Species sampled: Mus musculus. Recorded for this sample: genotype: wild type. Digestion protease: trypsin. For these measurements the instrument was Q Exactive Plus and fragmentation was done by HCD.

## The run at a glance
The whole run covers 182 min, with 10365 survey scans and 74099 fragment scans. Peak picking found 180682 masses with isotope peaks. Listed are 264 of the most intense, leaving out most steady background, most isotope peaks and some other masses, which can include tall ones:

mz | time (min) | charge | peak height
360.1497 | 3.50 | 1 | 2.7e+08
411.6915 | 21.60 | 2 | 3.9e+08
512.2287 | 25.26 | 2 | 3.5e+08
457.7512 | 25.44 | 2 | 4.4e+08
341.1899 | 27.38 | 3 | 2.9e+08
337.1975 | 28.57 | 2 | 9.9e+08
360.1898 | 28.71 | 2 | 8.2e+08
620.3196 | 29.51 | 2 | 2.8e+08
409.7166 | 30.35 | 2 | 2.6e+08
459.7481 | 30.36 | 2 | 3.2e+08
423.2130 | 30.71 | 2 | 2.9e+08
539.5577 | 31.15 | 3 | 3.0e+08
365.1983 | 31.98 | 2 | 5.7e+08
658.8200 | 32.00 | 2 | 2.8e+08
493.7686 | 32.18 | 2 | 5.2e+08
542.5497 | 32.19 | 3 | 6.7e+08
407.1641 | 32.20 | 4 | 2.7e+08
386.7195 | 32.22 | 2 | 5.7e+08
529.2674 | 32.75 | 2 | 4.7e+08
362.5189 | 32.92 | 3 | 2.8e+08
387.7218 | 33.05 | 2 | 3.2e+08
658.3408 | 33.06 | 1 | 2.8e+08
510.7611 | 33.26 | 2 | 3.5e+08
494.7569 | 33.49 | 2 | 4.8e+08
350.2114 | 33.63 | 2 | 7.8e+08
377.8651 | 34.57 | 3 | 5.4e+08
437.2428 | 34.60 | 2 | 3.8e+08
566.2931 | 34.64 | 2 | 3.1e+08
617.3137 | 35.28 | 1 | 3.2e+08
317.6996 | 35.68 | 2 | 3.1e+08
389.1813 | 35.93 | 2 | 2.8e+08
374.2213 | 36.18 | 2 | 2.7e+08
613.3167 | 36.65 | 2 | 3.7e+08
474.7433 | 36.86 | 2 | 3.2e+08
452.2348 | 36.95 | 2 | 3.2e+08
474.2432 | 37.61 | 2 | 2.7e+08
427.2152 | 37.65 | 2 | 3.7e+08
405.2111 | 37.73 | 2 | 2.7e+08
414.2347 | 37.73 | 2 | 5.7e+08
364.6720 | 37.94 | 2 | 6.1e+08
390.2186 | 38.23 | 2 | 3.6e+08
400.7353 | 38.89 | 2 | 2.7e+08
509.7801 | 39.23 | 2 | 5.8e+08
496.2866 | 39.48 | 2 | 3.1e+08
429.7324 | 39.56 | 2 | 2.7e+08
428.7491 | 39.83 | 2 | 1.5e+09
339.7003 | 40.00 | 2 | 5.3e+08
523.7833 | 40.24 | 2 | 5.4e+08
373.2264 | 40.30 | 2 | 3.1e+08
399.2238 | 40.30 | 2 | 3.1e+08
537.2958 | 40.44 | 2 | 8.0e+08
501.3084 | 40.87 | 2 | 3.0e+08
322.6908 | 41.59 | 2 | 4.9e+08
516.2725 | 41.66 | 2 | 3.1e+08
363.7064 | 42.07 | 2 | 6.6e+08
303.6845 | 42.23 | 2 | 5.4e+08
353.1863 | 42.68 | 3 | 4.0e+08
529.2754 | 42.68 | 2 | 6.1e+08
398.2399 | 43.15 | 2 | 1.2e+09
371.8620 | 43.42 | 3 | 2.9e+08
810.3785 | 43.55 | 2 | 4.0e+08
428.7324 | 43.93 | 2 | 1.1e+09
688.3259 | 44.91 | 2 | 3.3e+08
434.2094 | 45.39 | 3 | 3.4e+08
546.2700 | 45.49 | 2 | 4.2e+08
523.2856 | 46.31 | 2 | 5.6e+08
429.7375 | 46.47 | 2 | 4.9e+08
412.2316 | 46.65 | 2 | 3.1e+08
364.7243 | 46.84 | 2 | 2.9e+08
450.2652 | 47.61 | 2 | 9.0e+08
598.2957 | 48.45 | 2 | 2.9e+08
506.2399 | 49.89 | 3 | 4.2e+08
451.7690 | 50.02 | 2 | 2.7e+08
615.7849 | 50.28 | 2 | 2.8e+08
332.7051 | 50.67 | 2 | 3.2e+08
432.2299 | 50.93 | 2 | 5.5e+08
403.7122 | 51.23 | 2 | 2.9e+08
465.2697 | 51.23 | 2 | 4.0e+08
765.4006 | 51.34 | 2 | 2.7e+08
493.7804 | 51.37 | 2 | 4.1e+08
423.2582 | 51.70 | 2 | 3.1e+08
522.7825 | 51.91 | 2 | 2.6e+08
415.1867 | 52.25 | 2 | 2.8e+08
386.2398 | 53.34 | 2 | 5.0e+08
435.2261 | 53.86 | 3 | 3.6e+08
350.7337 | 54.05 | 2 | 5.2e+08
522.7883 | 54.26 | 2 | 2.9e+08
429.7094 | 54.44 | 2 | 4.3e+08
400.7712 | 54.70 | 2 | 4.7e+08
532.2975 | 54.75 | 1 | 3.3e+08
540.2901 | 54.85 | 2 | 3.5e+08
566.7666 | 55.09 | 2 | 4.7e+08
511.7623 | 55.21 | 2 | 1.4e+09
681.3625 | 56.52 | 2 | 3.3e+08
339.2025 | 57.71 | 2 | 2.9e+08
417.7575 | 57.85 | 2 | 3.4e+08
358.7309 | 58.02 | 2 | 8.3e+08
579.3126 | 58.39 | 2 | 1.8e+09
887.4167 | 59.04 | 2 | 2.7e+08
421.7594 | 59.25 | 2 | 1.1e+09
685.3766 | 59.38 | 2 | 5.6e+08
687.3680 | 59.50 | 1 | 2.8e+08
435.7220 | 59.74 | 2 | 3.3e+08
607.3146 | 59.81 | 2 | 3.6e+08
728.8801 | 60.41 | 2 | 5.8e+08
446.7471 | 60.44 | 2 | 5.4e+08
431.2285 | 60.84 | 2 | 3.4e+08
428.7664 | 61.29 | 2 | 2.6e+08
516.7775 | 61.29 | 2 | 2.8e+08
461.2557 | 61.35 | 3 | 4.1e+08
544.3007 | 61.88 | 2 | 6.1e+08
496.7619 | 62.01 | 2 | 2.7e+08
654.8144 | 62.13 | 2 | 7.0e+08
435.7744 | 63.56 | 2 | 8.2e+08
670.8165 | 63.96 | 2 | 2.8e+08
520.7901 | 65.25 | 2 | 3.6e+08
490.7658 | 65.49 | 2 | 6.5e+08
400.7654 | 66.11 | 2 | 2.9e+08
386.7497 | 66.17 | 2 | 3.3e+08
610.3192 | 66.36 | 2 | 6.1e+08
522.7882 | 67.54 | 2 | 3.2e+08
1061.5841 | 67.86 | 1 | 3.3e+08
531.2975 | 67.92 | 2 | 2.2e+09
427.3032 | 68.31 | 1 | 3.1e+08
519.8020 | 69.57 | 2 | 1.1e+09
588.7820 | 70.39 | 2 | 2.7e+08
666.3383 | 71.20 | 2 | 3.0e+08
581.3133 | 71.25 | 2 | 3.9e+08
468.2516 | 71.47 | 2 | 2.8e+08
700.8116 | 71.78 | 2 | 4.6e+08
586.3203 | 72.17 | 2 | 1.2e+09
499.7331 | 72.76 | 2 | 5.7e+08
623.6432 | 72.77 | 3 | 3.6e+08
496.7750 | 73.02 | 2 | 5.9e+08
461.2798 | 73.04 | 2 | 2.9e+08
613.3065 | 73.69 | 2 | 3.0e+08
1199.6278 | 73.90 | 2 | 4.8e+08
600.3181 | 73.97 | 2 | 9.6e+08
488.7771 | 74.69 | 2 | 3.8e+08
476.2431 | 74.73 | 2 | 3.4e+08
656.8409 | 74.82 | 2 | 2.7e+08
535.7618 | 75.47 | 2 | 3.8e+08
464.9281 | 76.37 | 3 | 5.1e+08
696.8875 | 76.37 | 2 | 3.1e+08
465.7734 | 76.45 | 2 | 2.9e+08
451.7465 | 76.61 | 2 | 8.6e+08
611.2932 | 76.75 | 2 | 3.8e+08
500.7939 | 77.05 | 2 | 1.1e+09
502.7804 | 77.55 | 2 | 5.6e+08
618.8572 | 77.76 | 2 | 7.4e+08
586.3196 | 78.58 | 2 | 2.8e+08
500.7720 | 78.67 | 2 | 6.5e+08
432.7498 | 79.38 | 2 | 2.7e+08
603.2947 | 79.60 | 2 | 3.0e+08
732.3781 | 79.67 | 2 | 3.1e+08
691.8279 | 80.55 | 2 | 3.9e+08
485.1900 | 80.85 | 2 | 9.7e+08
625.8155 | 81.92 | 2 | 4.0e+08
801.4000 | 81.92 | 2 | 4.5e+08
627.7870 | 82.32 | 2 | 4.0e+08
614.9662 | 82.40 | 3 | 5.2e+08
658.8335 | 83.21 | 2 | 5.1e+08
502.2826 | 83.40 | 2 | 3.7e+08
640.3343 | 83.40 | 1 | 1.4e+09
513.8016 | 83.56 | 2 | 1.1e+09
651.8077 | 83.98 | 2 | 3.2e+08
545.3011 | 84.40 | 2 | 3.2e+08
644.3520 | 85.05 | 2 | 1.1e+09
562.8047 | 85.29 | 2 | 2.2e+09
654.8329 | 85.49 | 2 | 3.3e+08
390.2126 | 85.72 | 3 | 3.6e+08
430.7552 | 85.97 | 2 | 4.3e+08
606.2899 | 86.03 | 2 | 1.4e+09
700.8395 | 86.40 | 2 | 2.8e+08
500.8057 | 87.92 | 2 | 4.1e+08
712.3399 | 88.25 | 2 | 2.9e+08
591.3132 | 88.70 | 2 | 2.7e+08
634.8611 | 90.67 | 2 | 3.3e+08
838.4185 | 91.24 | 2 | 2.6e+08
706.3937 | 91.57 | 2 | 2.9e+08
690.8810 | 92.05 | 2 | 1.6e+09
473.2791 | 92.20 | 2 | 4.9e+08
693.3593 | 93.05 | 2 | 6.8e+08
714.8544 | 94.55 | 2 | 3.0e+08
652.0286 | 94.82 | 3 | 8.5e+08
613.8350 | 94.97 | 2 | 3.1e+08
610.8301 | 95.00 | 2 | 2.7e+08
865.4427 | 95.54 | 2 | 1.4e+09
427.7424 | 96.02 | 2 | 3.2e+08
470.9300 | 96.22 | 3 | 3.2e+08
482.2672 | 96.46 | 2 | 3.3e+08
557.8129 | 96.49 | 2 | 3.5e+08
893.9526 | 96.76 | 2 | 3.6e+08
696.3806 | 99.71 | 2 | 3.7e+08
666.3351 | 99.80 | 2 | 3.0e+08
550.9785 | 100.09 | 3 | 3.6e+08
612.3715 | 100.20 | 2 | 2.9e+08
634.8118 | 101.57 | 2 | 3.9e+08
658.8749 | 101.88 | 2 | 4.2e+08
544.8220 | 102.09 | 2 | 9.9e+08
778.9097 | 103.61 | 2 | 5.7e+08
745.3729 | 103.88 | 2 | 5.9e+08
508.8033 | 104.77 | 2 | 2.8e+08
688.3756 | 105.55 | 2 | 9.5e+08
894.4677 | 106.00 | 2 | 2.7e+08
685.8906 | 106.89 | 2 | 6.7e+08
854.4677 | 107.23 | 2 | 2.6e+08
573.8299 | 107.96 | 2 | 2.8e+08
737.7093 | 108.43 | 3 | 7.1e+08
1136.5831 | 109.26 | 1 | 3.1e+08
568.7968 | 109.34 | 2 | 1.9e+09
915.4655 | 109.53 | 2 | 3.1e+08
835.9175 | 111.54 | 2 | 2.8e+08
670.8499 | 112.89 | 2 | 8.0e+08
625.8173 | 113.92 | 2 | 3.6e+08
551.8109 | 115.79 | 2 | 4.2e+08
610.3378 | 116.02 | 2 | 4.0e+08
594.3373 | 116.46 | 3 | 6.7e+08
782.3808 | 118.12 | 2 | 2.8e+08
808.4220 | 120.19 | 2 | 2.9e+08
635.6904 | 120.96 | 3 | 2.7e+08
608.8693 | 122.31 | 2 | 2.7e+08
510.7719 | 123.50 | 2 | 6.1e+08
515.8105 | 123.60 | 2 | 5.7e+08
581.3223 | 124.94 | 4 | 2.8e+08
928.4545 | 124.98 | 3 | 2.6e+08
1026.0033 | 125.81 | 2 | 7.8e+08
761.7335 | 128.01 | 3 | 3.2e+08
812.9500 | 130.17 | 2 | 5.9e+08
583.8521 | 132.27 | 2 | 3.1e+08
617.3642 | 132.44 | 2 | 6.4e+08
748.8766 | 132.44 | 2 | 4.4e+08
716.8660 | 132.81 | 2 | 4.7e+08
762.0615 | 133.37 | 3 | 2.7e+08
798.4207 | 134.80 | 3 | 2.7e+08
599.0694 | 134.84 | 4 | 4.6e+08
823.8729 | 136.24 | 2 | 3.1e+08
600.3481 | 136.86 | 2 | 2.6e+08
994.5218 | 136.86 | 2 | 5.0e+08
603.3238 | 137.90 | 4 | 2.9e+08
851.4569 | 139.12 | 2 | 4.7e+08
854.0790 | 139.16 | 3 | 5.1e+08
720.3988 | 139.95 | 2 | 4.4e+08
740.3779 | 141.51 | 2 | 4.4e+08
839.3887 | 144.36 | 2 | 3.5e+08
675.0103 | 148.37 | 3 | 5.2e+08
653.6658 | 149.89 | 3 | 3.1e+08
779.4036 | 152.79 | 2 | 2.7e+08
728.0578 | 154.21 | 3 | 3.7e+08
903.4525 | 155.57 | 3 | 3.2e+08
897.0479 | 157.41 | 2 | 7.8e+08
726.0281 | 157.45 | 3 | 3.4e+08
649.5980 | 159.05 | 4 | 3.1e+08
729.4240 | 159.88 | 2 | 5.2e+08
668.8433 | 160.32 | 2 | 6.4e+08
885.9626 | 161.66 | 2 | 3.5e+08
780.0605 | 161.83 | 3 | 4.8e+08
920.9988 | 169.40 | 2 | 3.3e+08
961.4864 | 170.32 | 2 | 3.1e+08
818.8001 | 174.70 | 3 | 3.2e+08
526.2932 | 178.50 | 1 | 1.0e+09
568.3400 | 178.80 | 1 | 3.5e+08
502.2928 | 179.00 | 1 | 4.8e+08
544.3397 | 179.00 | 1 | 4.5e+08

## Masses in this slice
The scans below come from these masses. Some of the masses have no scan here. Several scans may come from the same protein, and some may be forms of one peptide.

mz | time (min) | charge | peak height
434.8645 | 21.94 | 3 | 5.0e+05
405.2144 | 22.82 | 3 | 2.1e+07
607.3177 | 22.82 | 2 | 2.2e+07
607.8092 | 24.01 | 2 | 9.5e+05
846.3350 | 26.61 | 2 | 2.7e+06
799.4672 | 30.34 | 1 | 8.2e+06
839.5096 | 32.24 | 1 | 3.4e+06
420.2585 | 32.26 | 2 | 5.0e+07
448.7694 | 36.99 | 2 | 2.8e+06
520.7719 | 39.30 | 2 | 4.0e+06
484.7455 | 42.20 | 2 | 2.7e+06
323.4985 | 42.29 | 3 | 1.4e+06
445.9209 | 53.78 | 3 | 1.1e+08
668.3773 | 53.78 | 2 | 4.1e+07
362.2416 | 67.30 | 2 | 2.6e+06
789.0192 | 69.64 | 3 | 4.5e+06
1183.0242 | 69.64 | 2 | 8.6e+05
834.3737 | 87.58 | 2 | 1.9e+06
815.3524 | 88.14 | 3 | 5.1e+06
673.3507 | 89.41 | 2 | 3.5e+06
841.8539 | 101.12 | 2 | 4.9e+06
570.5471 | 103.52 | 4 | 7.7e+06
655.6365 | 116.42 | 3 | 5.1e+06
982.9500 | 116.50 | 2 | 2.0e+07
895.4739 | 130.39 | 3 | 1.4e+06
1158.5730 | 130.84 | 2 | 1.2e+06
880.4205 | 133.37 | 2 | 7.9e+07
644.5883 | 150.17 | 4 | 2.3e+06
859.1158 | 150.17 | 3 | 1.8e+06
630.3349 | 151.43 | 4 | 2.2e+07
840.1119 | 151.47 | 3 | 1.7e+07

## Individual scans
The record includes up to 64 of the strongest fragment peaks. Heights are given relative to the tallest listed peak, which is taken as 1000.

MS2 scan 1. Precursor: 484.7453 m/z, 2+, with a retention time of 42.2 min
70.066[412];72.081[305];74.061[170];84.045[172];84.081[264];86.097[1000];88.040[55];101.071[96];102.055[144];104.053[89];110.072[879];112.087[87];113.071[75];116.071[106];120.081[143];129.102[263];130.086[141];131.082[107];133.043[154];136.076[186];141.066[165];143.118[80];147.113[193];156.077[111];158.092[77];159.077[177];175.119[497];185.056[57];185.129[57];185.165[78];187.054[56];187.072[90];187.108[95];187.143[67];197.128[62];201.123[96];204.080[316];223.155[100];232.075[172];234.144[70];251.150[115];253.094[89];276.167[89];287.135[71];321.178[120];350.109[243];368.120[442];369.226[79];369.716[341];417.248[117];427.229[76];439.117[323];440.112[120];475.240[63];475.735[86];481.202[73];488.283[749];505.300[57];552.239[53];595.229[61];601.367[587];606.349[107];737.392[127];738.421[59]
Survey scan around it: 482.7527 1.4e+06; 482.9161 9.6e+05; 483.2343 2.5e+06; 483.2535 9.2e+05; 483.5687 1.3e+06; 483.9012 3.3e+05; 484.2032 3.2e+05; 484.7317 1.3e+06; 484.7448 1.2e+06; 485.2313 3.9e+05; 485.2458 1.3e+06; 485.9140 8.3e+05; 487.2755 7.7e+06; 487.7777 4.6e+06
Explained peaks: 175.119 (y1 +R), 417.248 (y3 +IE), 488.283 (y4 +A), 601.367 (y5 +L), 738.421 (y6 +H), 369.716 (y6++), 427.229 (y7++ +N[Deamidated]), 368.120 (b3 +DN[Deamidated]H), 481.202 (b4 +L), 552.239 (b5 +A), 158.092 (y1-NH3), 287.135 (y2-NH3), 350.109 (b3-H2O), 88.040 (a1), 475.735 (precursor-H2O++), 185.129 (int LA), 223.155 (int HL-CO), 251.150 (int HL), 253.094 (int N[Deamidated]H), 84.045 (Imm-E-H2O), 86.097 (Imm-L/I), 102.055 (Imm-E), 110.072 (Imm-H), 112.087 (Imm-R-NH3)
Sequences that fit: {"DN[Deamidated]HLAIER": "99%"}
Source protein: Band 4.1-like protein 1 (Epb41l1, Q9Z2H5)

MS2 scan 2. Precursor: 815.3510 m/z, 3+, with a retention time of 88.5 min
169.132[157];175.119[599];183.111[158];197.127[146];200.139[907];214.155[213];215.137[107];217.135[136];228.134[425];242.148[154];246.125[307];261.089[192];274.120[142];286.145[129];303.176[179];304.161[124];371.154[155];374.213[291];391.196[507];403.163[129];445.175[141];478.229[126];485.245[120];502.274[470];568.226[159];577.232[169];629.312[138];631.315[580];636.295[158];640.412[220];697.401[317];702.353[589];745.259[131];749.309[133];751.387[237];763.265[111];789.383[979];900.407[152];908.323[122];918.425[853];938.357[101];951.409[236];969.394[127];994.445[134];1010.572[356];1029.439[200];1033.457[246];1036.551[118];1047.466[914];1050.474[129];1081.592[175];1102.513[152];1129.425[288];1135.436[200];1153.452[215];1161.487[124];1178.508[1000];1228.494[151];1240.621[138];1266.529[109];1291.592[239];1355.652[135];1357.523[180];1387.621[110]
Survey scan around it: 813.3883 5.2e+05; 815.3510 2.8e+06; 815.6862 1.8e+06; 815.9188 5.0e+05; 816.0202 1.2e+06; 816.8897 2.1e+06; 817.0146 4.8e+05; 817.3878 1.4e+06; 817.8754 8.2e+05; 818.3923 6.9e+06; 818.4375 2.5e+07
Explained peaks: 175.119 (y1 +R), 303.176 (y2 +Q), 374.213 (y3 +A), 502.274 (y4 +Q), 631.315 (y5 +E), 702.353 (y6 +A), 789.383 (y7 +S), 918.425 (y8 +E), 1047.466 (y9 +E), 1178.508 (y10 +M), 1291.592 (y11 +L), 228.134 (b2 +NL), 391.196 (b3 +Y), 478.229 (b4 +S), 938.357 (b8), 1153.452 (b10 +NT), 1266.529 (b11 +L), 485.245 (y4-NH3), 900.407 (y8-H2O), 1161.487 (y10-NH3), 1135.436 (b10-H2O), 200.139 (a2), 197.127 (int TL-H2O), 215.137 (int TL), 261.089 (int ME)
Sequences that fit: {"NLYSC[Carbamidomethyl]GDQNTLMEESAEQAQR": "99%"}
Source protein: Dynamin-1 (Dnm1, P39053)

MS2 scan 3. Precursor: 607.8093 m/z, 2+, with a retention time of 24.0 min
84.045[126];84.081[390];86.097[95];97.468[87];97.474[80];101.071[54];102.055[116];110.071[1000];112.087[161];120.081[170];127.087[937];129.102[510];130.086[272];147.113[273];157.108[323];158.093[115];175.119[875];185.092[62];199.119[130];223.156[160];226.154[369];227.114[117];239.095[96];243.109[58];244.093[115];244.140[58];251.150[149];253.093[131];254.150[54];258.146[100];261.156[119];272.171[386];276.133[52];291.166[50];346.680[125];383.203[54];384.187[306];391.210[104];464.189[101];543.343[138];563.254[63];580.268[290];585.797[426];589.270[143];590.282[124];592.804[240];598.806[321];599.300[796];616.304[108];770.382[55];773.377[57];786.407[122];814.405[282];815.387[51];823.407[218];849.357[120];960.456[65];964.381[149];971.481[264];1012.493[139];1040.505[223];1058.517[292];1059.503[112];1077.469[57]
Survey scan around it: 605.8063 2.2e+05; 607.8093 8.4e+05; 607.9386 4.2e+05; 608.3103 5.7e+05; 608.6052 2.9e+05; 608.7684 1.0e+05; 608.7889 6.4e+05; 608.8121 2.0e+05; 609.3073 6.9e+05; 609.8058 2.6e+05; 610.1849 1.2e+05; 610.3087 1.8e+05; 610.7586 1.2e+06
Explained peaks: 175.119 (y1 +R), 773.377 (y7), 971.481 (y9 +PT), 1058.517 (y10 +S), 244.140 (b2 +RS), 616.304 (b6), 814.405 (b8 +PT), 1040.505 (b10 +PQ[Deamidated]), 157.108 (y1-H2O), 158.093 (y1-NH3), 383.203 (y3-H2O), 384.187 (y3-NH3), 227.114 (b2-NH3), 786.407 (a8), 598.806 (precursor-H2O++), 599.300 (precursor-NH3++), 112.087 (Imm-R-NH3)
Sequences that fit: {"RSPTSSPTPQ[Deamidated]R": "98%"}
Source protein: Dynamin-1 (Dnm1, P39053)

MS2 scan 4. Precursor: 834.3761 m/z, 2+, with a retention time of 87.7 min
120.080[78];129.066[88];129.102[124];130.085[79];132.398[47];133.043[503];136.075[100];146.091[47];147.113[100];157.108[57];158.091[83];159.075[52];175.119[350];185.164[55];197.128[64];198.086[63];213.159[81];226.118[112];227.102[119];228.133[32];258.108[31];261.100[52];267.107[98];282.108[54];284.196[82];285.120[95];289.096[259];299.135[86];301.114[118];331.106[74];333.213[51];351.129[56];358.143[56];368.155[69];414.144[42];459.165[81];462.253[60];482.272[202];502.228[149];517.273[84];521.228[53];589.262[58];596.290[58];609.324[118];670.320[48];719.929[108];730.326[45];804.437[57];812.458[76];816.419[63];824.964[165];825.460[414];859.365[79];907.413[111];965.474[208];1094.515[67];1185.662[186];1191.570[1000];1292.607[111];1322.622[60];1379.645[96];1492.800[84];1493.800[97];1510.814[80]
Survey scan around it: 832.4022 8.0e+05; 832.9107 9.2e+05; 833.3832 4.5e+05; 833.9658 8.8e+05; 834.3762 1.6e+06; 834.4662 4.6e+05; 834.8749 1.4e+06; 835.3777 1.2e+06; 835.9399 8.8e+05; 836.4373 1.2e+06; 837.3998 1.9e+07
Explained peaks: 147.113 (y1 +K), 333.213 (y3 +SV), 462.253 (y4 +E), 609.324 (y5 +F), 965.474 (y8 +MPQ), 1094.515 (y9 +E), 1191.570 (y10 +P), 596.290 (y10++), 1292.607 (y11 +T), 1379.645 (y12 +S), 129.066 (b2 +GA), 289.096 (b3 +C[Carbamidomethyl]), 129.102 (y1-H2O), 130.085 (y1-NH3), 816.419 (y7-H2O), 459.165 (b5-H2O), 261.100 (a3), 358.143 (int PEM), 502.228 (int PQFE), 589.262 (int PQFES), 730.326 (int PEMPQF), 120.080 (Imm-F), 133.043 (Imm-C(cam))
Sequences that fit: {"GAC[Carbamidomethyl]STPEMPQFESVK": "99%"}
Source protein: Band 4.1-like protein 1 (Epb41l1, Q9Z2H5)

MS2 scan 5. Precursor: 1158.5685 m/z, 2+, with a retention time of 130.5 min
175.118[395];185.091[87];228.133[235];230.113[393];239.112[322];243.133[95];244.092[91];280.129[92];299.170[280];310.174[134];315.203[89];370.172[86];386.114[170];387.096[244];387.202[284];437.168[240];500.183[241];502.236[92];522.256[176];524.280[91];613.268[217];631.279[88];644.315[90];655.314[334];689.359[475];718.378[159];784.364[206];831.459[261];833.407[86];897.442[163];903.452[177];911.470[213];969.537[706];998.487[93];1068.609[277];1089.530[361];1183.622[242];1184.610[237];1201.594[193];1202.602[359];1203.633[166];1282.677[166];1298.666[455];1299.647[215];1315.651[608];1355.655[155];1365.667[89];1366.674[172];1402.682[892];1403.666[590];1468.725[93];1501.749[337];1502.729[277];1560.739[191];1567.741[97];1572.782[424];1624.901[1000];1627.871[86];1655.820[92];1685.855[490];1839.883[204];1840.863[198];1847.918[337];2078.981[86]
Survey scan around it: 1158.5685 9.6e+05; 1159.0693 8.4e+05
Explained peaks: 718.378 (y7), 831.459 (y8 +L), 1315.651 (y13), 1402.682 (y14 +S), 1501.749 (y15 +V), 1572.782 (y16 +A), 1685.855 (y17 +L), 631.279 (b5), 387.096 (b3-H2O), 500.183 (b4-H2O), 613.268 (b5-H2O), 897.442 (b8-NH3), 299.170 (int LAN), 370.172 (int SPAN), 502.236 (int N[Deamidated]C[Carbamidomethyl]LI)
Sequences that fit: {"EN[Deamidated]C[Carbamidomethyl]LILAVSPANSDLANSDALK": "35%", "other": "65%"}
Source protein: Dynamin-1 (Dnm1, P39053), if the peptide is right

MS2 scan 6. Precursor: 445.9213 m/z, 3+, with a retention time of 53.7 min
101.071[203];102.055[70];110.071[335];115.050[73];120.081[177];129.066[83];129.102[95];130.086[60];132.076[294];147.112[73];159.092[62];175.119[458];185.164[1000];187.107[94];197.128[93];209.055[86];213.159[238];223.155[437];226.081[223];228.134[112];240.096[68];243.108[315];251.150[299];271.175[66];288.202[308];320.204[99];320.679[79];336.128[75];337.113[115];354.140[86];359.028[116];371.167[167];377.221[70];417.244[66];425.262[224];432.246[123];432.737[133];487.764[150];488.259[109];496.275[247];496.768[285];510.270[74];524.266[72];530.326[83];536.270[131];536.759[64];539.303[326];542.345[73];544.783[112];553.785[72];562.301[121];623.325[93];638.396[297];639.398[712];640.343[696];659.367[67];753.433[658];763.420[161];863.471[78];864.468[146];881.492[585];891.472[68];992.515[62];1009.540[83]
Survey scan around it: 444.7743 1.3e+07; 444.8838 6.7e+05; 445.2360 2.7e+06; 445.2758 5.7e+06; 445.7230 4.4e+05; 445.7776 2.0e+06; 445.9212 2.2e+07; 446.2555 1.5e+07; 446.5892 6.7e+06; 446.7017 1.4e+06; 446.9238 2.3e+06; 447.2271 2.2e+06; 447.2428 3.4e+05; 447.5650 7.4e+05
Explained peaks: 175.119 (y1 +R), 288.202 (y2 +I), 425.262 (y3 +H), 539.303 (y4 +N), 320.679 (y5++ +T), 753.433 (y6 +L), 377.221 (y6++), 881.492 (y7 +Q), 562.301 (y9++ +NQ), 213.159 (b2 +VL), 271.175 (y2-NH3), 623.325 (y5-NH3), 864.468 (y7-NH3), 432.246 (y7-H2O++), 432.737 (y7-NH3++), 992.515 (y8-NH3), 496.275 (y8-H2O++), 496.768 (y8-NH3++), 553.785 (y9-NH3++), 185.164 (a2), 223.155 (int HI-CO), 228.134 (int LN), 243.108 (int NQ), 251.150 (int HI), 371.167 (int NQQ), 101.071 (Imm-Q), 110.071 (Imm-H)
Sequences that fit: {"VLNQQLTNHIR": "99%"}
Source protein: Dynamin-1 (Dnm1, P39053) (or a close relative)

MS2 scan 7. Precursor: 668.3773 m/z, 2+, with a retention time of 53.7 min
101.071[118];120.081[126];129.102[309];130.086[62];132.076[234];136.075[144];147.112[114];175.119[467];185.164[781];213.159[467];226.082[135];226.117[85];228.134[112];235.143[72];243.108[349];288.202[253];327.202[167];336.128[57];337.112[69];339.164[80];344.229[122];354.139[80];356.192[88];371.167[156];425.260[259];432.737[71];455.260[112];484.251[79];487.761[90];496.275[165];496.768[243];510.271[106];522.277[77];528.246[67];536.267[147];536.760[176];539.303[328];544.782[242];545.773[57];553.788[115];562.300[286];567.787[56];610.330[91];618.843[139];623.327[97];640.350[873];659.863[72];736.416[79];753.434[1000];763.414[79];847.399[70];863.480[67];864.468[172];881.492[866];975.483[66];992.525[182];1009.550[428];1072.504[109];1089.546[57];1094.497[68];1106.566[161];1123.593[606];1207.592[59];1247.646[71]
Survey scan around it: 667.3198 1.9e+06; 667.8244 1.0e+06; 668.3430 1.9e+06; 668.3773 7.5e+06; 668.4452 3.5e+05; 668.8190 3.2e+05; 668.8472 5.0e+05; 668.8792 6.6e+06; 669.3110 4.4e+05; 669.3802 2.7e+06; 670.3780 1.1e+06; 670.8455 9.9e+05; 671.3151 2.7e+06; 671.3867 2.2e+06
Same neutral mass as scan 6, at another charge and at about the same time. The peaks in common include scan 6's b2, y1, y2, y3, y4, y6, y7 and y9++.
Explained peaks: 175.119 (y1 +R), 288.202 (y2 +I), 425.260 (y3 +H), 539.303 (y4 +N), 640.350 (y5 +T), 753.434 (y6 +L), 881.492 (y7 +Q), 1009.550 (y8 +Q), 1123.593 (y9 +N), 562.300 (y9++), 618.843 (y10++ +L), 213.159 (b2 +VL), 327.202 (b3 +N), 455.260 (b4 +Q), 522.277 (y4-NH3), 623.327 (y5-NH3), 863.480 (y7-H2O), 864.468 (y7-NH3), 432.737 (y7-NH3++), 992.525 (y8-NH3), 496.275 (y8-H2O++), 496.768 (y8-NH3++), 1106.566 (y9-NH3), 553.788 (y9-NH3++), 610.330 (y10-NH3++), 185.164 (a2), 659.863 (precursor-NH3++), 228.134 (int LN), 243.108 (int NQ), 356.192 (int LNQ), 371.167 (int NQQ), 484.251 (int LNQQ), 101.071 (Imm-Q)
Sequences that fit: {"VLNQQLTNHIR": "99%"}
Source protein: Dynamin-1 (Dnm1, P39053) (or a close relative)

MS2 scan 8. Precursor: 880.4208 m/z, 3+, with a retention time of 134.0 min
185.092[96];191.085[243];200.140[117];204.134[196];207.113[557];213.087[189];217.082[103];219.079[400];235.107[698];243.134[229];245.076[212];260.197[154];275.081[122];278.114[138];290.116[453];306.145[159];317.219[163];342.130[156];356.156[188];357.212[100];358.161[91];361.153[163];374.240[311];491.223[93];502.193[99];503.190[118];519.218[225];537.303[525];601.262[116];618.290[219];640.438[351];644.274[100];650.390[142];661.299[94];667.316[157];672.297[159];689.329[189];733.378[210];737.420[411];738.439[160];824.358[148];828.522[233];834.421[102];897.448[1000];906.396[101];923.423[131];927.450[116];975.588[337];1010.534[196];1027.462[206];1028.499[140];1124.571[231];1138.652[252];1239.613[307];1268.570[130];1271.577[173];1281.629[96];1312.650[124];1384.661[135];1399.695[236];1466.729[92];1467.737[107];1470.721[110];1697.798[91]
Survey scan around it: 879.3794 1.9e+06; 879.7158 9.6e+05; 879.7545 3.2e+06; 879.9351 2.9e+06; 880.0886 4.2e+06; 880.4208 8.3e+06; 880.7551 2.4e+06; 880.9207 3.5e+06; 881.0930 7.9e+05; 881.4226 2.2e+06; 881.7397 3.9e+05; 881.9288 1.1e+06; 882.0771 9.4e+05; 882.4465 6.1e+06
Explained peaks: none
Sequences that fit: not identified
Several fragments fit a peptide of similar m/z: SMAASGNLGHTPFLDEL/2 at m/z 880.42, with 219.079 (b2), 290.116 (b3), 361.153 (b4), 733.378 (y6), 834.421 (y7), 1027.462 (b11), 1028.499 (y9), 1271.577 (b13), 1312.650 (y12), 1384.661 (b14), 1470.721 (y14)

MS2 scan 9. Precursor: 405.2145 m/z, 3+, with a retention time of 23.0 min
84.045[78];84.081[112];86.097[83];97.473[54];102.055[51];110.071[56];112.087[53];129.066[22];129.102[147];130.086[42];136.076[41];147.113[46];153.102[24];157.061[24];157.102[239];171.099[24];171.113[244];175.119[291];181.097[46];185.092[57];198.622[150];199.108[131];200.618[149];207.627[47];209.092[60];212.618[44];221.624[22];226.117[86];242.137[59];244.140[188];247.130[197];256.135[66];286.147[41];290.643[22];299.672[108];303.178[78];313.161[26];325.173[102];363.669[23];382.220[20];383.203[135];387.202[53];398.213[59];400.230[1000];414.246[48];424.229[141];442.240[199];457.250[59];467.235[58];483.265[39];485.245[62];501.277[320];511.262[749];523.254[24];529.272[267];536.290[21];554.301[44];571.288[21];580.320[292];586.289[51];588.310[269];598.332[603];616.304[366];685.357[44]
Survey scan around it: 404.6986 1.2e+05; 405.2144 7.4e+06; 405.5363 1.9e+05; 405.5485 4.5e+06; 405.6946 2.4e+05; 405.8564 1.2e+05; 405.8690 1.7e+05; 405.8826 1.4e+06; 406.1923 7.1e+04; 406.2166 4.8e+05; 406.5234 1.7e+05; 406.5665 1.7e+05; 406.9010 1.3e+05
Compared with scan 3, this peptide measures about 0.98 Da lighter. The peaks in common include that scan's b2, b6 and y1.
Explained peaks: 175.119 (y1 +R), 303.178 (y2 +Q), 400.230 (y3 +P), 200.618 (y3++), 501.277 (y4 +T), 598.332 (y5 +P), 299.672 (y5++), 685.357 (y6 +S), 244.140 (b2 +RS), 171.099 (b3++ +P), 442.240 (b4 +T), 221.624 (b4++), 529.272 (b5 +S), 616.304 (b6 +S), 286.147 (y2-NH3), 382.220 (y3-H2O), 383.203 (y3-NH3), 483.265 (y4-H2O), 242.137 (y4-H2O++), 580.320 (y5-H2O), 424.229 (b4-H2O), 212.618 (b4-H2O++), 511.262 (b5-H2O), 256.135 (b5-H2O++), 414.246 (a4), 588.310 (a6), 171.113 (int PT-CO), 181.097 (int PT-H2O), 185.092 (int SP), 199.108 (int PT), 226.117 (int PQ), 84.045 (Imm-Q-NH3), 112.087 (Imm-R-NH3)
Sequences that fit: {"RSPTSSPTPQR": "99%"}
Source protein: Dynamin-1 (Dnm1, P39053)

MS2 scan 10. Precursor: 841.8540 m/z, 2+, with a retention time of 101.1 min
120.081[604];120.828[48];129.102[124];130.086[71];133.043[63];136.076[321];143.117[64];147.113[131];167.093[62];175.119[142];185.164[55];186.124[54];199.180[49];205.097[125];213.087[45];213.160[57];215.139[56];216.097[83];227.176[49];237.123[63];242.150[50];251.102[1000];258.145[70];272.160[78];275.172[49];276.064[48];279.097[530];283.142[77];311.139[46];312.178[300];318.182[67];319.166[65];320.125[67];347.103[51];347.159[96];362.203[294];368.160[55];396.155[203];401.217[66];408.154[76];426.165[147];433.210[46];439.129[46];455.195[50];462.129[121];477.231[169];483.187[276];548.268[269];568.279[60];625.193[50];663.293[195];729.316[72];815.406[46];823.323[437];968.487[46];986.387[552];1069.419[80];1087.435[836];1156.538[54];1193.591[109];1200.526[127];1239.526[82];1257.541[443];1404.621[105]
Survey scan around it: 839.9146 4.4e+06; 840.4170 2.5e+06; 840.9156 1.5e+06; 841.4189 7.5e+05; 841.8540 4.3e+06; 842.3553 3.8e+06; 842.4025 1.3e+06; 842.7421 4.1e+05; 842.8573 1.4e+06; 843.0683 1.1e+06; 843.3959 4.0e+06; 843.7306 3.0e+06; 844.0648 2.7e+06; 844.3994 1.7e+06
Explained peaks: 147.113 (y1 +K), 275.172 (y2 +Q), 362.203 (y3 +S), 477.231 (y4 +D), 548.268 (y5 +A), 663.293 (y6 +D), 823.323 (y7 +C[Carbamidomethyl]), 986.387 (y8 +Y), 1087.435 (y9 +T), 1200.526 (y10 +L), 1257.541 (y11 +G), 1404.621 (y12 +F), 279.097 (b2 +DY), 426.165 (b3 +F), 483.187 (b4 +G), 129.102 (y1-H2O), 130.086 (y1-NH3), 258.145 (y2-NH3), 1069.419 (y9-H2O), 1239.526 (y11-H2O), 408.154 (b3-H2O), 251.102 (a2), 455.195 (a4), 205.097 (int FG), 215.139 (int LT), 216.097 (int SQ), 272.160 (int GLT), 276.064 (int C[Carbamidomethyl]D), 283.142 (int YF-CO), 311.139 (int YF), 318.182 (int FGL), 347.103 (int C[Carbamidomethyl]DA), 368.160 (int YFG), 439.129 (int YC[Carbamidomethyl]D), 462.129 (int C[Carbamidomethyl]DAD), 120.081 (Imm-F), 133.043 (Imm-C(cam)), 136.076 (Imm-Y)
Sequences that fit: {"DYFGLTYC[Carbamidomethyl]DADSQK": "99%"}
Source protein: a variant or close relative of Band 4.1-like protein 1 (Epb41l1, Q9Z2H5)

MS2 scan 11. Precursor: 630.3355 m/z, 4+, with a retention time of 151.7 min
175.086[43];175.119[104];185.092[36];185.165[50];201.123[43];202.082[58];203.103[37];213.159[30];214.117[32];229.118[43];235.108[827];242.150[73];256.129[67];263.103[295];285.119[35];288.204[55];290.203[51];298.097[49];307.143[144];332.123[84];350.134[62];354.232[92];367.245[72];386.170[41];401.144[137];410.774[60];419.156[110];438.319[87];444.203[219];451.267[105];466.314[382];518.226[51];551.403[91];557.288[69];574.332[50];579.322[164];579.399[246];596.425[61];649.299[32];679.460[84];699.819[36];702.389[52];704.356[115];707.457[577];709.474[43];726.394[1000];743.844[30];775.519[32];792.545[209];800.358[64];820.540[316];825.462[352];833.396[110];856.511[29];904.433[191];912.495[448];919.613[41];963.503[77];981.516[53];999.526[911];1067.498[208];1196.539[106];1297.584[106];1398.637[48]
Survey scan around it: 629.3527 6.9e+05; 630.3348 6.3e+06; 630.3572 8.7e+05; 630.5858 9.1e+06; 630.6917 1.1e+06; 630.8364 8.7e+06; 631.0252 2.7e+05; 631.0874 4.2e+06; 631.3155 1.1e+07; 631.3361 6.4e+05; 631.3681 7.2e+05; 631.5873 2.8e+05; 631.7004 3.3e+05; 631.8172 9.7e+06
Explained peaks: 307.143 (y2 +C[Carbamidomethyl]K), 444.203 (y3 +H), 557.288 (y4 +L), 704.356 (y5 +F), 833.396 (y6 +E), 904.433 (y7 +A), 1067.498 (y8 +Y), 1196.539 (y9 +E), 1297.584 (y10 +T), 649.299 (y10++), 1398.637 (y11 +T), 699.819 (y11++), 800.358 (y13++ +NS), 367.245 (b3 +RPL), 466.314 (b4 +V), 579.399 (b5 +L), 290.203 (b5++), 707.457 (b6 +Q), 354.232 (b6++), 820.540 (b7 +L), 410.774 (b7++), 919.613 (b8 +V), 981.516 (b17++), 175.119 (b3-H2O++), 438.319 (a4), 551.403 (a5), 679.460 (a6), 792.545 (a7)
Sequences that fit: {"RPLVLQLVNSTTEYAEFLHC[Carbamidomethyl]K": "99%"}
Source protein: Dynamin-1 (Dnm1, P39053)

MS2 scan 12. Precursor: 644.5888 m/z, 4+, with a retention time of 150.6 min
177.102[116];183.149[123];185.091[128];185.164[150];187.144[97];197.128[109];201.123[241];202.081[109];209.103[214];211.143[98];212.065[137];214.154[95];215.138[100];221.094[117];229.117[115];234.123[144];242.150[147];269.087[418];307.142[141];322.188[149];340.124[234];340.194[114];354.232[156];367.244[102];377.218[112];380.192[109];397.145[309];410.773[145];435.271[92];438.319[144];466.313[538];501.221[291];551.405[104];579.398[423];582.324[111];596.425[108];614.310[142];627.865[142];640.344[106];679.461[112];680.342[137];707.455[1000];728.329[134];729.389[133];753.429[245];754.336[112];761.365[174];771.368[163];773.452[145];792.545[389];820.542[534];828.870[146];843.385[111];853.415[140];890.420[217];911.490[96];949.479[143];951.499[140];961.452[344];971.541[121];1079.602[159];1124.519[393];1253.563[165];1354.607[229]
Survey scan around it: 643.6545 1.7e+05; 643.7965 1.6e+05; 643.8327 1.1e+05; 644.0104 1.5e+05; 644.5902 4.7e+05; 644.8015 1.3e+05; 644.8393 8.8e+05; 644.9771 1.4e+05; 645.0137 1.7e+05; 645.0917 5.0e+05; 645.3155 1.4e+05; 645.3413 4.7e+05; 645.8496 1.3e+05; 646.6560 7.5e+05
Against scan 11, the neutral mass is about 57.01 Da heavier. Recurring here: that scan's b3, b4, b5, b6, b6++, b7, b7++ and y2. Shifted by that mass: that scan's y3 to 501.221, y4 to 614.310, y6 to 890.420, y7 to 961.452, y8 to 1124.519.
Explained peaks: 307.142 (y2 +C[Carbamidomethyl]K), 501.221 (y3 +H[Carbamidomethyl]), 614.310 (y4 +L), 890.420 (y6 +EF), 961.452 (y7 +A), 1124.519 (y8 +Y), 1253.563 (y9 +E), 1354.607 (y10 +T), 728.329 (y11++ +T), 828.870 (y13++ +NS), 367.244 (b3 +RPL), 466.313 (b4 +V), 579.398 (b5 +L), 707.455 (b6 +Q), 354.232 (b6++), 820.542 (b7 +L), 410.773 (b7++), 438.319 (a4), 551.405 (a5), 679.461 (a6), 792.545 (a7), 183.149 (int PL-CO), 202.081 (int NS), 211.143 (int PL), 214.154 (int LQ-CO), 242.150 (int LQ)
Sequences that fit: {"RPLVLQLVNSTTEYAEFLH[Carbamidomethyl]C[Carbamidomethyl]K": "90%"}
Source protein: Dynamin-1 (Dnm1, P39053)

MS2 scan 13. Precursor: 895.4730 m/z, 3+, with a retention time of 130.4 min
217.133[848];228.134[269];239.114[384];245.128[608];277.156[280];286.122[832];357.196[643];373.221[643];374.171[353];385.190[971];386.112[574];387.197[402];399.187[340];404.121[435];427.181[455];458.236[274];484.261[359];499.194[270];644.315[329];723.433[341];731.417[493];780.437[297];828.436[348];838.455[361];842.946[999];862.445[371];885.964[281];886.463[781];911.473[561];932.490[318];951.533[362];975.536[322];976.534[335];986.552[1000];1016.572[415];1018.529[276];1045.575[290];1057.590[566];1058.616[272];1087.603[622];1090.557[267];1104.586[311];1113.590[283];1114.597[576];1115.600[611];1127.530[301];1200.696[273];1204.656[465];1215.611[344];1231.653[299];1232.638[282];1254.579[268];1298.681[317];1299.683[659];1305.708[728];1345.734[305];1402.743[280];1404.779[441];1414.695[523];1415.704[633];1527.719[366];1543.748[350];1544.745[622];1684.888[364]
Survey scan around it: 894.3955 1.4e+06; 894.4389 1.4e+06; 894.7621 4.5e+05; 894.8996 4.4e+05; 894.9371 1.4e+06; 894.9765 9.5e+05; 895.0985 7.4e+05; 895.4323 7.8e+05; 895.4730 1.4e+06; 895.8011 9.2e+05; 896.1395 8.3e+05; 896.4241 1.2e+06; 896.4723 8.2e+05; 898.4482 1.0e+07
Explained peaks: 1016.572 (y9), 1087.603 (y10 +A), 1200.696 (y11 +L), 1402.743 (y13 +SD), 1684.888 (y16 +PAN), 842.946 (y16++), 886.463 (y17++ +S), 404.121 (b3 +ENC[Carbamidomethyl]), 1298.681 (y12-NH3), 386.112 (b3-H2O), 499.194 (b4-H2O)
Sequences that fit: {"ENC[Carbamidomethyl]LILAVSPANSDLANSDALK[Carbamidomethyl]IAK": "30%", "other": "70%"}
Source protein: Dynamin-1 (Dnm1, P39053), if the peptide is right

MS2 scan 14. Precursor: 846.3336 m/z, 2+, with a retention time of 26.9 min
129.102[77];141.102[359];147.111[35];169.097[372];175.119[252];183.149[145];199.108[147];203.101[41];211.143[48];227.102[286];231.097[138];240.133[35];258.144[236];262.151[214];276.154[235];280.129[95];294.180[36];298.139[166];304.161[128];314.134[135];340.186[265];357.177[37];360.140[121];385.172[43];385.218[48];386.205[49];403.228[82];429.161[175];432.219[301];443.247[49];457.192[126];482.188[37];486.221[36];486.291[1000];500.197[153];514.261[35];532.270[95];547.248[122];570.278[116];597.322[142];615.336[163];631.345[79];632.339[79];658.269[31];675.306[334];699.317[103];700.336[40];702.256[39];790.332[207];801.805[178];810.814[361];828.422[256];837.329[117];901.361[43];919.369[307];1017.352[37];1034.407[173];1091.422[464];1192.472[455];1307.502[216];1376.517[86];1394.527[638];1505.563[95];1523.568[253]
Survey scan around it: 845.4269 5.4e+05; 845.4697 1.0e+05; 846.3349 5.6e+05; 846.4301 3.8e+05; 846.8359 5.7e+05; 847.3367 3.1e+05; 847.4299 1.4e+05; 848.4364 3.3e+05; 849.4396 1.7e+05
Explained peaks: 175.119 (y1 +R), 304.161 (y2 +E), 432.219 (y3 +Q), 547.248 (y4 +D), 675.306 (y5 +Q), 790.332 (y6 +D), 919.369 (y7 +E), 1034.407 (y8 +D), 1091.422 (y9 +G), 1192.472 (y10 +T), 1307.502 (y11 +D), 1394.527 (y12 +S), 1523.568 (y13 +E), 810.814 (y14++ +P), 169.097 (b2 +AP), 298.139 (b3 +E), 385.172 (b4 +S), 500.197 (b5 +D), 658.269 (b7 +TG), 1017.352 (b10 +DED), 901.361 (y7-H2O), 1376.517 (y12-H2O), 1505.563 (y13-H2O), 801.805 (y14-H2O++), 280.129 (b3-H2O), 482.188 (b5-H2O), 141.102 (a2), 357.177 (a4), 837.329 (precursor-H2O++), 199.108 (int PE-CO), 227.102 (int PE), 314.134 (int PES), 429.161 (int PESD)
Sequences that fit: {"APESDTGDEDQDQER": "99%"}
Source protein: a variant or close relative of Band 4.1-like protein 1 (Epb41l1, Q9Z2H5)

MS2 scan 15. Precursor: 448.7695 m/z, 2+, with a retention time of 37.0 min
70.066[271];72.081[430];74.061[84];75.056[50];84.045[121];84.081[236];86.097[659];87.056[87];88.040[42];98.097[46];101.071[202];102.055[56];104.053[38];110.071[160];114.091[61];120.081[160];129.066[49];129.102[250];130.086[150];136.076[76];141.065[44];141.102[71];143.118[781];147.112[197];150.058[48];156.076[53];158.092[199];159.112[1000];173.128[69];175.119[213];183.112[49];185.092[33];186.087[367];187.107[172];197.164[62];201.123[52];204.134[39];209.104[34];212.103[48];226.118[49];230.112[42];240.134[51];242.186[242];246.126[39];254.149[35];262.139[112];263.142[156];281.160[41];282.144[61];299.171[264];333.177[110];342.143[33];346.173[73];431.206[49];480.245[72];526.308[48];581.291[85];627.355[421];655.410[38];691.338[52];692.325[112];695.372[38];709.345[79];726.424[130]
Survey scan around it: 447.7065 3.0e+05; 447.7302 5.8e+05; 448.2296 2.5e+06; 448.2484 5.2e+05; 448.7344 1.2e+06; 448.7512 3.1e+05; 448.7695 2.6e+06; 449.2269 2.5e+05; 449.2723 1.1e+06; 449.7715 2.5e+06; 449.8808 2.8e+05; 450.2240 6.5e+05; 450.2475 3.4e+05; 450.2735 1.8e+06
Explained peaks: 175.119 (y1 +R), 526.308 (y4 +THI), 627.355 (y5 +T), 726.424 (y6 +V), 158.092 (y1-NH3), 143.118 (a1), 242.186 (a2), 72.081 (Imm-V), 74.061 (Imm-T), 86.097 (Imm-L/I), 110.071 (Imm-H)
Sequences that fit: {"[Carbamidomethyl]-IVTTHIR": "65%", "other": "35%"}
Source protein: Dynamin-1 (Dnm1, P39053), if the peptide is right

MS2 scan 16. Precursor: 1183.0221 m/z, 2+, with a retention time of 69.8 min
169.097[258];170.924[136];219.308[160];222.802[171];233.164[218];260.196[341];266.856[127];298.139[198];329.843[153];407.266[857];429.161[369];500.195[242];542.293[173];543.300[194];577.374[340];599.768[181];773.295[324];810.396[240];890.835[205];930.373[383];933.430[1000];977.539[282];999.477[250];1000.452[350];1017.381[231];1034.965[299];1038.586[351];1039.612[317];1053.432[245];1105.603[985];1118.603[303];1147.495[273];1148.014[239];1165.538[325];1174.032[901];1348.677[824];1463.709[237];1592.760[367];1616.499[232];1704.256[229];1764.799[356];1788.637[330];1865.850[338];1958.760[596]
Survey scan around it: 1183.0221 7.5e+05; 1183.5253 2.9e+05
Compared with scan 14, this peptide measures about 673.38 Da heavier. The peaks in common include that scan's b2, b3 and b5. Moved by the same mass: that scan's y2 to 977.539 (y8 here), y3 to 1105.603 (y9 here), y5 to 1348.677 (y11 here), y6 to 1463.709 (y12 here), y7 to 1592.760 (y13 here).
Explained peaks: 260.196 (y2 +LK), 407.266 (y3 +F), 577.374 (y5 +AV), 977.539 (y8 +ERD), 1105.603 (y9 +Q), 1348.677 (y11 +QD), 1463.709 (y12 +D), 1592.760 (y13 +E), 1764.799 (y15 +GD), 1865.850 (y16 +T), 933.430 (y16++), 1147.495 (y20++), 169.097 (b2 +AP), 298.139 (b3 +E), 500.195 (b5 +SD), 773.295 (b8 +TGD), 1017.381 (b10 +ED), 930.373 (b17++), 1958.760 (b18 +V), 1053.432 (b19++ +F), 1174.032 (precursor-H2O++), 429.161 (int PESD)
Sequences that fit: {"APESDTGDEDQDQERDAVFLK": "99%"}
Source protein: a variant or close relative of Band 4.1-like protein 1 (Epb41l1, Q9Z2H5)

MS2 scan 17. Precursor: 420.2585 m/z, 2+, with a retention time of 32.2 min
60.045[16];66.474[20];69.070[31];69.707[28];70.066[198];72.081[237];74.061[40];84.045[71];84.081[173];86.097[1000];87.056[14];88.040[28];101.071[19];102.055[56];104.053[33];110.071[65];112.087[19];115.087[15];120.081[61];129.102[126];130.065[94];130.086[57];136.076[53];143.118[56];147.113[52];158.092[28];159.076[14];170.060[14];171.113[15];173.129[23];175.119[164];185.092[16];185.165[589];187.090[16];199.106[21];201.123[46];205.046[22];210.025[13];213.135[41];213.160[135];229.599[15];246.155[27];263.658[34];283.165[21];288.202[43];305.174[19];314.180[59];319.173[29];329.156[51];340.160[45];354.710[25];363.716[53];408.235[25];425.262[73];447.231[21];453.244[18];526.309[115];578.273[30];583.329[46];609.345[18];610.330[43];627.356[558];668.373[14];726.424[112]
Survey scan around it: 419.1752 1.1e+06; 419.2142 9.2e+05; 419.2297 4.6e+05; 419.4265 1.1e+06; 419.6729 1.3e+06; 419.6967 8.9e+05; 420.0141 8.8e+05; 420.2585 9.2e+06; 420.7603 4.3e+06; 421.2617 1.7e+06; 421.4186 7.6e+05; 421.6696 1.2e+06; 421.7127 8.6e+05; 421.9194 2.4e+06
Explained peaks: 175.119 (y1 +R), 288.202 (y2 +I), 425.262 (y3 +H), 526.309 (y4 +T), 263.658 (y4++), 627.356 (y5 +T), 314.180 (y5++), 726.424 (y6 +V), 363.716 (y6++), 213.160 (b2 +IV), 158.092 (y1-NH3), 408.235 (y3-NH3), 609.345 (y5-H2O), 610.330 (y5-NH3), 305.174 (y5-H2O++), 354.710 (y6-H2O++), 185.165 (a2), 173.129 (int VT-CO), 201.123 (int VT), 340.160 (int TTH), 453.244 (int TTHI), 72.081 (Imm-V), 74.061 (Imm-T), 86.097 (Imm-L/I), 110.071 (Imm-H), 112.087 (Imm-R-NH3)
Sequences that fit: {"IVTTHIR": "99%"}
Source protein: Dynamin-1 (Dnm1, P39053)

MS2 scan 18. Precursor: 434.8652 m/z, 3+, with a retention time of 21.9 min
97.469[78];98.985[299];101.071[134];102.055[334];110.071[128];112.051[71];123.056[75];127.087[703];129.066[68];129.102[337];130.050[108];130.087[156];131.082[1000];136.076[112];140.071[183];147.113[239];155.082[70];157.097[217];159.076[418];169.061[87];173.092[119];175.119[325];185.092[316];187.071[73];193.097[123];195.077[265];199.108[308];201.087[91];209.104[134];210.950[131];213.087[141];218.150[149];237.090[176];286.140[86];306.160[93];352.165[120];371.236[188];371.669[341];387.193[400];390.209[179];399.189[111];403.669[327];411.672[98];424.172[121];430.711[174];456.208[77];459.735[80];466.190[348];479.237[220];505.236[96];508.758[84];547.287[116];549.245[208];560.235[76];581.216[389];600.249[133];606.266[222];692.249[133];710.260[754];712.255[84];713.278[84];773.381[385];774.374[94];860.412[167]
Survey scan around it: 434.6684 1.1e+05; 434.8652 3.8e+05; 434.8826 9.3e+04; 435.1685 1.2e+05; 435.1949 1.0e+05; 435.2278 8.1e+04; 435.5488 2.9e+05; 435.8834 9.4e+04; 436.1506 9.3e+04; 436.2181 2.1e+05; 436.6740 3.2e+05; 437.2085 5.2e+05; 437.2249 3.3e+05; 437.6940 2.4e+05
Explained peaks: 147.113 (y1 +K), 547.287 (y4 +ERD), 773.381 (y6 +PE), 387.193 (y6++), 860.412 (y7 +S), 430.711 (y7++), 479.237 (y8++ +P), 129.102 (y1-H2O), 130.087 (y1-NH3), 213.087 (b2-H2O), 102.055 (a1)
Sequences that fit: {"ETDPSPEERDK": "99%"}
Source protein: Band 4.1-like protein 1 (Epb41l1, Q9Z2H5)

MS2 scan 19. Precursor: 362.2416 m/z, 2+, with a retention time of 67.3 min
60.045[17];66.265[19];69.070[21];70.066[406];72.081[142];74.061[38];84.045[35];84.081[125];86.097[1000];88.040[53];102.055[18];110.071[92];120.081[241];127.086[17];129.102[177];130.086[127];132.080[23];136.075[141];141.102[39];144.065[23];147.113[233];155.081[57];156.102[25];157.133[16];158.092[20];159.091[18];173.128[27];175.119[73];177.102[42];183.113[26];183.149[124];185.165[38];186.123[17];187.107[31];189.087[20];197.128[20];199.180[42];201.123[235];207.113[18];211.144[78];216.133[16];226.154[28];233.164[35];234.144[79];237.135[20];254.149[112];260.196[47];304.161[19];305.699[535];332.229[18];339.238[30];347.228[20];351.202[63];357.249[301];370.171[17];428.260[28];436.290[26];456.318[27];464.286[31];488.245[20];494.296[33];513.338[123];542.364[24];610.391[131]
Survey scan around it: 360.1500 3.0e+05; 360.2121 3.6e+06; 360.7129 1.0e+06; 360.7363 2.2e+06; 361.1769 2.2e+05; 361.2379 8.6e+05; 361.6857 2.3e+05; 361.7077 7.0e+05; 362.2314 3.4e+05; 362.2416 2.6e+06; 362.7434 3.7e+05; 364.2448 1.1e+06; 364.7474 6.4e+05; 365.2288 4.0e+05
Explained peaks: 147.113 (y1 +K), 260.196 (y2 +I), 357.249 (y3 +P), 456.318 (y4 +V), 513.338 (y5 +G), 610.391 (y6 +P), 305.699 (y6++), 211.144 (b2 +LP), 464.286 (b5 +GVP), 129.102 (y1-H2O), 130.086 (y1-NH3), 339.238 (y3-H2O), 183.149 (a2), 436.290 (a5), 127.086 (int PG-CO), 155.081 (int PG), 197.128 (int VP), 254.149 (int PGV), 351.202 (int PGVP), 70.066 (Imm-P), 72.081 (Imm-V), 84.081 (Imm-K-NH3), 86.097 (Imm-L/I)
Sequences that fit: {"LPGVPIK": "99%"}
Source protein: Polyribonucleotide nucleotidyltransferase 1, mitochondrial (Pnpt1, Q8K1R3)

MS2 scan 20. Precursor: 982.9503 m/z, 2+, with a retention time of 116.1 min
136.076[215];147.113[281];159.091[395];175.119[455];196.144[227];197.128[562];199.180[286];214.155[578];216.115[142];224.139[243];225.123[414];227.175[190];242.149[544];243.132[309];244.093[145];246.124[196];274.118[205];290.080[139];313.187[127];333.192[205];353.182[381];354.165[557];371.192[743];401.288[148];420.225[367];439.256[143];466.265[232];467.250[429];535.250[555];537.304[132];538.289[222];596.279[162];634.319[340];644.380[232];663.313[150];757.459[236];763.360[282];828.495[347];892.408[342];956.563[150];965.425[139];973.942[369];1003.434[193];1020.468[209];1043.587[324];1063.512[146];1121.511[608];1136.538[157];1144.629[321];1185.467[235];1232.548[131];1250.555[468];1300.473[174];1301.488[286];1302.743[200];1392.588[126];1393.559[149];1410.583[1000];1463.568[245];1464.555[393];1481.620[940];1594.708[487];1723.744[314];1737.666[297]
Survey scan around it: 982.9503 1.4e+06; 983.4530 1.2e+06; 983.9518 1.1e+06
Explained peaks: 147.113 (y1 +K), 333.192 (y2 +W), 420.225 (y3 +S), 535.250 (y4 +D), 634.319 (y5 +V), 763.360 (y6 +E), 892.408 (y7 +E), 1020.468 (y8 +Q), 1121.511 (y9 +T), 1250.555 (y10 +E), 1410.583 (y11 +C[Carbamidomethyl]), 1481.620 (y12 +A), 1594.708 (y13 +L), 1723.744 (y14 +E), 242.149 (b2 +QL), 371.192 (b3 +E), 1003.434 (y8-NH3), 1232.548 (y10-H2O), 1393.559 (y11-NH3), 224.139 (b2-H2O), 225.123 (b2-NH3), 353.182 (b3-H2O), 354.165 (b3-NH3), 466.265 (b4-H2O), 467.250 (b4-NH3), 537.304 (b5-H2O), 538.289 (b5-NH3), 214.155 (a2), 973.942 (precursor-H2O++), 243.132 (int LE), 246.124 (int SW-CO), 274.118 (int SW), 290.080 (int C[Carbamidomethyl]E), 159.091 (Imm-W)
Sequences that fit: {"QLELAC[Carbamidomethyl]ETQEEVDSWK": "99%"}
Source protein: Dynamin-1 (Dnm1, P39053)

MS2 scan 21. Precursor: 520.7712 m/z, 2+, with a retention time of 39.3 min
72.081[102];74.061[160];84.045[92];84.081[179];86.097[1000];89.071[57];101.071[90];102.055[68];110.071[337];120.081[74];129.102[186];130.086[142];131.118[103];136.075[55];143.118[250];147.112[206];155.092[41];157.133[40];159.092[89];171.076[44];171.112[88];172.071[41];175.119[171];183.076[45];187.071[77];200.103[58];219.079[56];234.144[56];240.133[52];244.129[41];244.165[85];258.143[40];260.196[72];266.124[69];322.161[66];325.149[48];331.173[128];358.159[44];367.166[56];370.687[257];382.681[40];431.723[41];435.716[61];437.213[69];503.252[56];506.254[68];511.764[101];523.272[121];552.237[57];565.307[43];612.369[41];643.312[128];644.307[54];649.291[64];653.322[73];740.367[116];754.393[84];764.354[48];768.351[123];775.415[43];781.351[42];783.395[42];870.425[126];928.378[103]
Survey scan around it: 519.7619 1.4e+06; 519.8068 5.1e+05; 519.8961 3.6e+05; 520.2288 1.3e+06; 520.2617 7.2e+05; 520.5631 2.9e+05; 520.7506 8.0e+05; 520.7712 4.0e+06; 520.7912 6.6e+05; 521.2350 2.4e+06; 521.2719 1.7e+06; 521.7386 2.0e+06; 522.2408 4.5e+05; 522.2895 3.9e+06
Explained peaks: none
Sequences that fit: not identified

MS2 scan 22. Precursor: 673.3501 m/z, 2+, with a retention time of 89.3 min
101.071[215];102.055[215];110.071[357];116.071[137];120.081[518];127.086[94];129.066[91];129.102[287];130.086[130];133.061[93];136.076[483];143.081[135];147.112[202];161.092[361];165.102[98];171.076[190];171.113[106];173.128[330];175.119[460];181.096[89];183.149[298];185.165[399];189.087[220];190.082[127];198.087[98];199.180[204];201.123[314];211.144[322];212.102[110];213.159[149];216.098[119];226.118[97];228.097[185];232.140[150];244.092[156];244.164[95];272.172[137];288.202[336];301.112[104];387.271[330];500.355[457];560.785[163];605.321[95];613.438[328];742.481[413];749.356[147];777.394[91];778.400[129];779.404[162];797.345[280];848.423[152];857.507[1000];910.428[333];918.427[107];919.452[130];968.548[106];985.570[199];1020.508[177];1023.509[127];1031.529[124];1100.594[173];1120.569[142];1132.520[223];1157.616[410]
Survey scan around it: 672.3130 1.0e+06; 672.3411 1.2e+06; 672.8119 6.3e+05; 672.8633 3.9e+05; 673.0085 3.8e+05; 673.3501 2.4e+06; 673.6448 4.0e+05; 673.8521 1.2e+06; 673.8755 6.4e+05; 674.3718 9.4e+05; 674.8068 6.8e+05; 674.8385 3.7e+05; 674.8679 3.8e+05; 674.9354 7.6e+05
Explained peaks: 175.119 (y1 +R), 288.202 (y2 +I), 387.271 (y3 +V), 500.355 (y4 +L), 613.438 (y5 +I), 742.481 (y6 +E), 857.507 (y7 +D), 985.570 (y8 +Q), 1100.594 (y9 +N[Deamidated]), 1157.616 (y10 +G), 189.087 (b2 +TS), 968.548 (y8-NH3), 171.076 (b2-H2O), 228.097 (b3-H2O), 161.092 (a2), 301.112 (int GN[Deamidated]Q), 101.071 (Imm-Q), 102.055 (Imm-E)
Sequences that fit: {"TSGN[Deamidated]QDEILVIR": "98%"}
Source protein: Dynamin-1 (Dnm1, P39053)

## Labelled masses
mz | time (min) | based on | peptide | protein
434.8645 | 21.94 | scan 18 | ETDPSPEERDK | Epb41l1
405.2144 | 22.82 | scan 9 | RSPTSSPTPQR | Dnm1
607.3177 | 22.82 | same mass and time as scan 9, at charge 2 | RSPTSSPTPQR | Dnm1
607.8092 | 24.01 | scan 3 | RSPTSSPTPQ[Deamidated]R | Dnm1
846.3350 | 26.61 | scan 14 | APESDTGDEDQDQER | a variant or close relative of Epb41l1
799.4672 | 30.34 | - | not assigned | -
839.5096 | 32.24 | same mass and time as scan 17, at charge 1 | IVTTHIR | Dnm1
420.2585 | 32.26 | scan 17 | IVTTHIR | Dnm1
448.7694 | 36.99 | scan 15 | [Carbamidomethyl]-IVTTHIR (uncertain) | Dnm1, if the peptide is right
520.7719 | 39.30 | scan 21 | not assigned | -
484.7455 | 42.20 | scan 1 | DN[Deamidated]HLAIER | Epb41l1
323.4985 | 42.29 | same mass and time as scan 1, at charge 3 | DN[Deamidated]HLAIER | Epb41l1
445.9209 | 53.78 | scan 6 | VLNQQLTNHIR | Dnm1 (or a close relative)
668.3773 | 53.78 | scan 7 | VLNQQLTNHIR | Dnm1 (or a close relative)
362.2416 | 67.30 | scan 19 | LPGVPIK | Pnpt1
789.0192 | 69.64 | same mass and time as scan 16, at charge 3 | APESDTGDEDQDQERDAVFLK | a variant or close relative of Epb41l1
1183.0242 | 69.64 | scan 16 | APESDTGDEDQDQERDAVFLK | a variant or close relative of Epb41l1
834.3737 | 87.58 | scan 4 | GAC[Carbamidomethyl]STPEMPQFESVK | Epb41l1
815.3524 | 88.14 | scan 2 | NLYSC[Carbamidomethyl]GDQNTLMEESAEQAQR | Dnm1
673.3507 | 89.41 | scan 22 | TSGN[Deamidated]QDEILVIR | Dnm1
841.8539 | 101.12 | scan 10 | DYFGLTYC[Carbamidomethyl]DADSQK | a variant or close relative of Epb41l1
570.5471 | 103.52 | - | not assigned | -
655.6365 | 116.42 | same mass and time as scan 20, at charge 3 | QLELAC[Carbamidomethyl]ETQEEVDSWK | Dnm1
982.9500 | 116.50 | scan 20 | QLELAC[Carbamidomethyl]ETQEEVDSWK | Dnm1
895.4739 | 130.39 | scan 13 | ENC[Carbamidomethyl]LILAVSPANSDLANSDALK[Carbamidomethyl]IAK (only a guess) | Dnm1, if the peptide is right
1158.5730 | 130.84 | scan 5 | EN[Deamidated]C[Carbamidomethyl]LILAVSPANSDLANSDALK (only a guess) | Dnm1, if the peptide is right
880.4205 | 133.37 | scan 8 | not assigned | -
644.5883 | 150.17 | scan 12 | RPLVLQLVNSTTEYAEFLH[Carbamidomethyl]C[Carbamidomethyl]K | Dnm1
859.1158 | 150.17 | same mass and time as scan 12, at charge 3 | RPLVLQLVNSTTEYAEFLH[Carbamidomethyl]C[Carbamidomethyl]K | Dnm1
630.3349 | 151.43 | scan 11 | RPLVLQLVNSTTEYAEFLHC[Carbamidomethyl]K | Dnm1
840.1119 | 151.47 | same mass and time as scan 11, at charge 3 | RPLVLQLVNSTTEYAEFLHC[Carbamidomethyl]K | Dnm1

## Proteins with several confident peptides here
- Scans 1, 4, 10, 14, 16 and 18: 6 peptides of Band 4.1-like protein 1 (Epb41l1, Q9Z2H5) or of its close relatives.
- Scans 2, 3, 6, 7, 9, 11, 12, 17, 20 and 22: 7 peptides of Dynamin-1 (Dnm1, P39053). These scans cover residues 67-87, 280-290, 459-465, 511-522, 602-617, 704-724 and 773-783 of its 867 residues. 1 of the peptides could also come from a close relative. Scans 5, 13 and 15 may belong here too.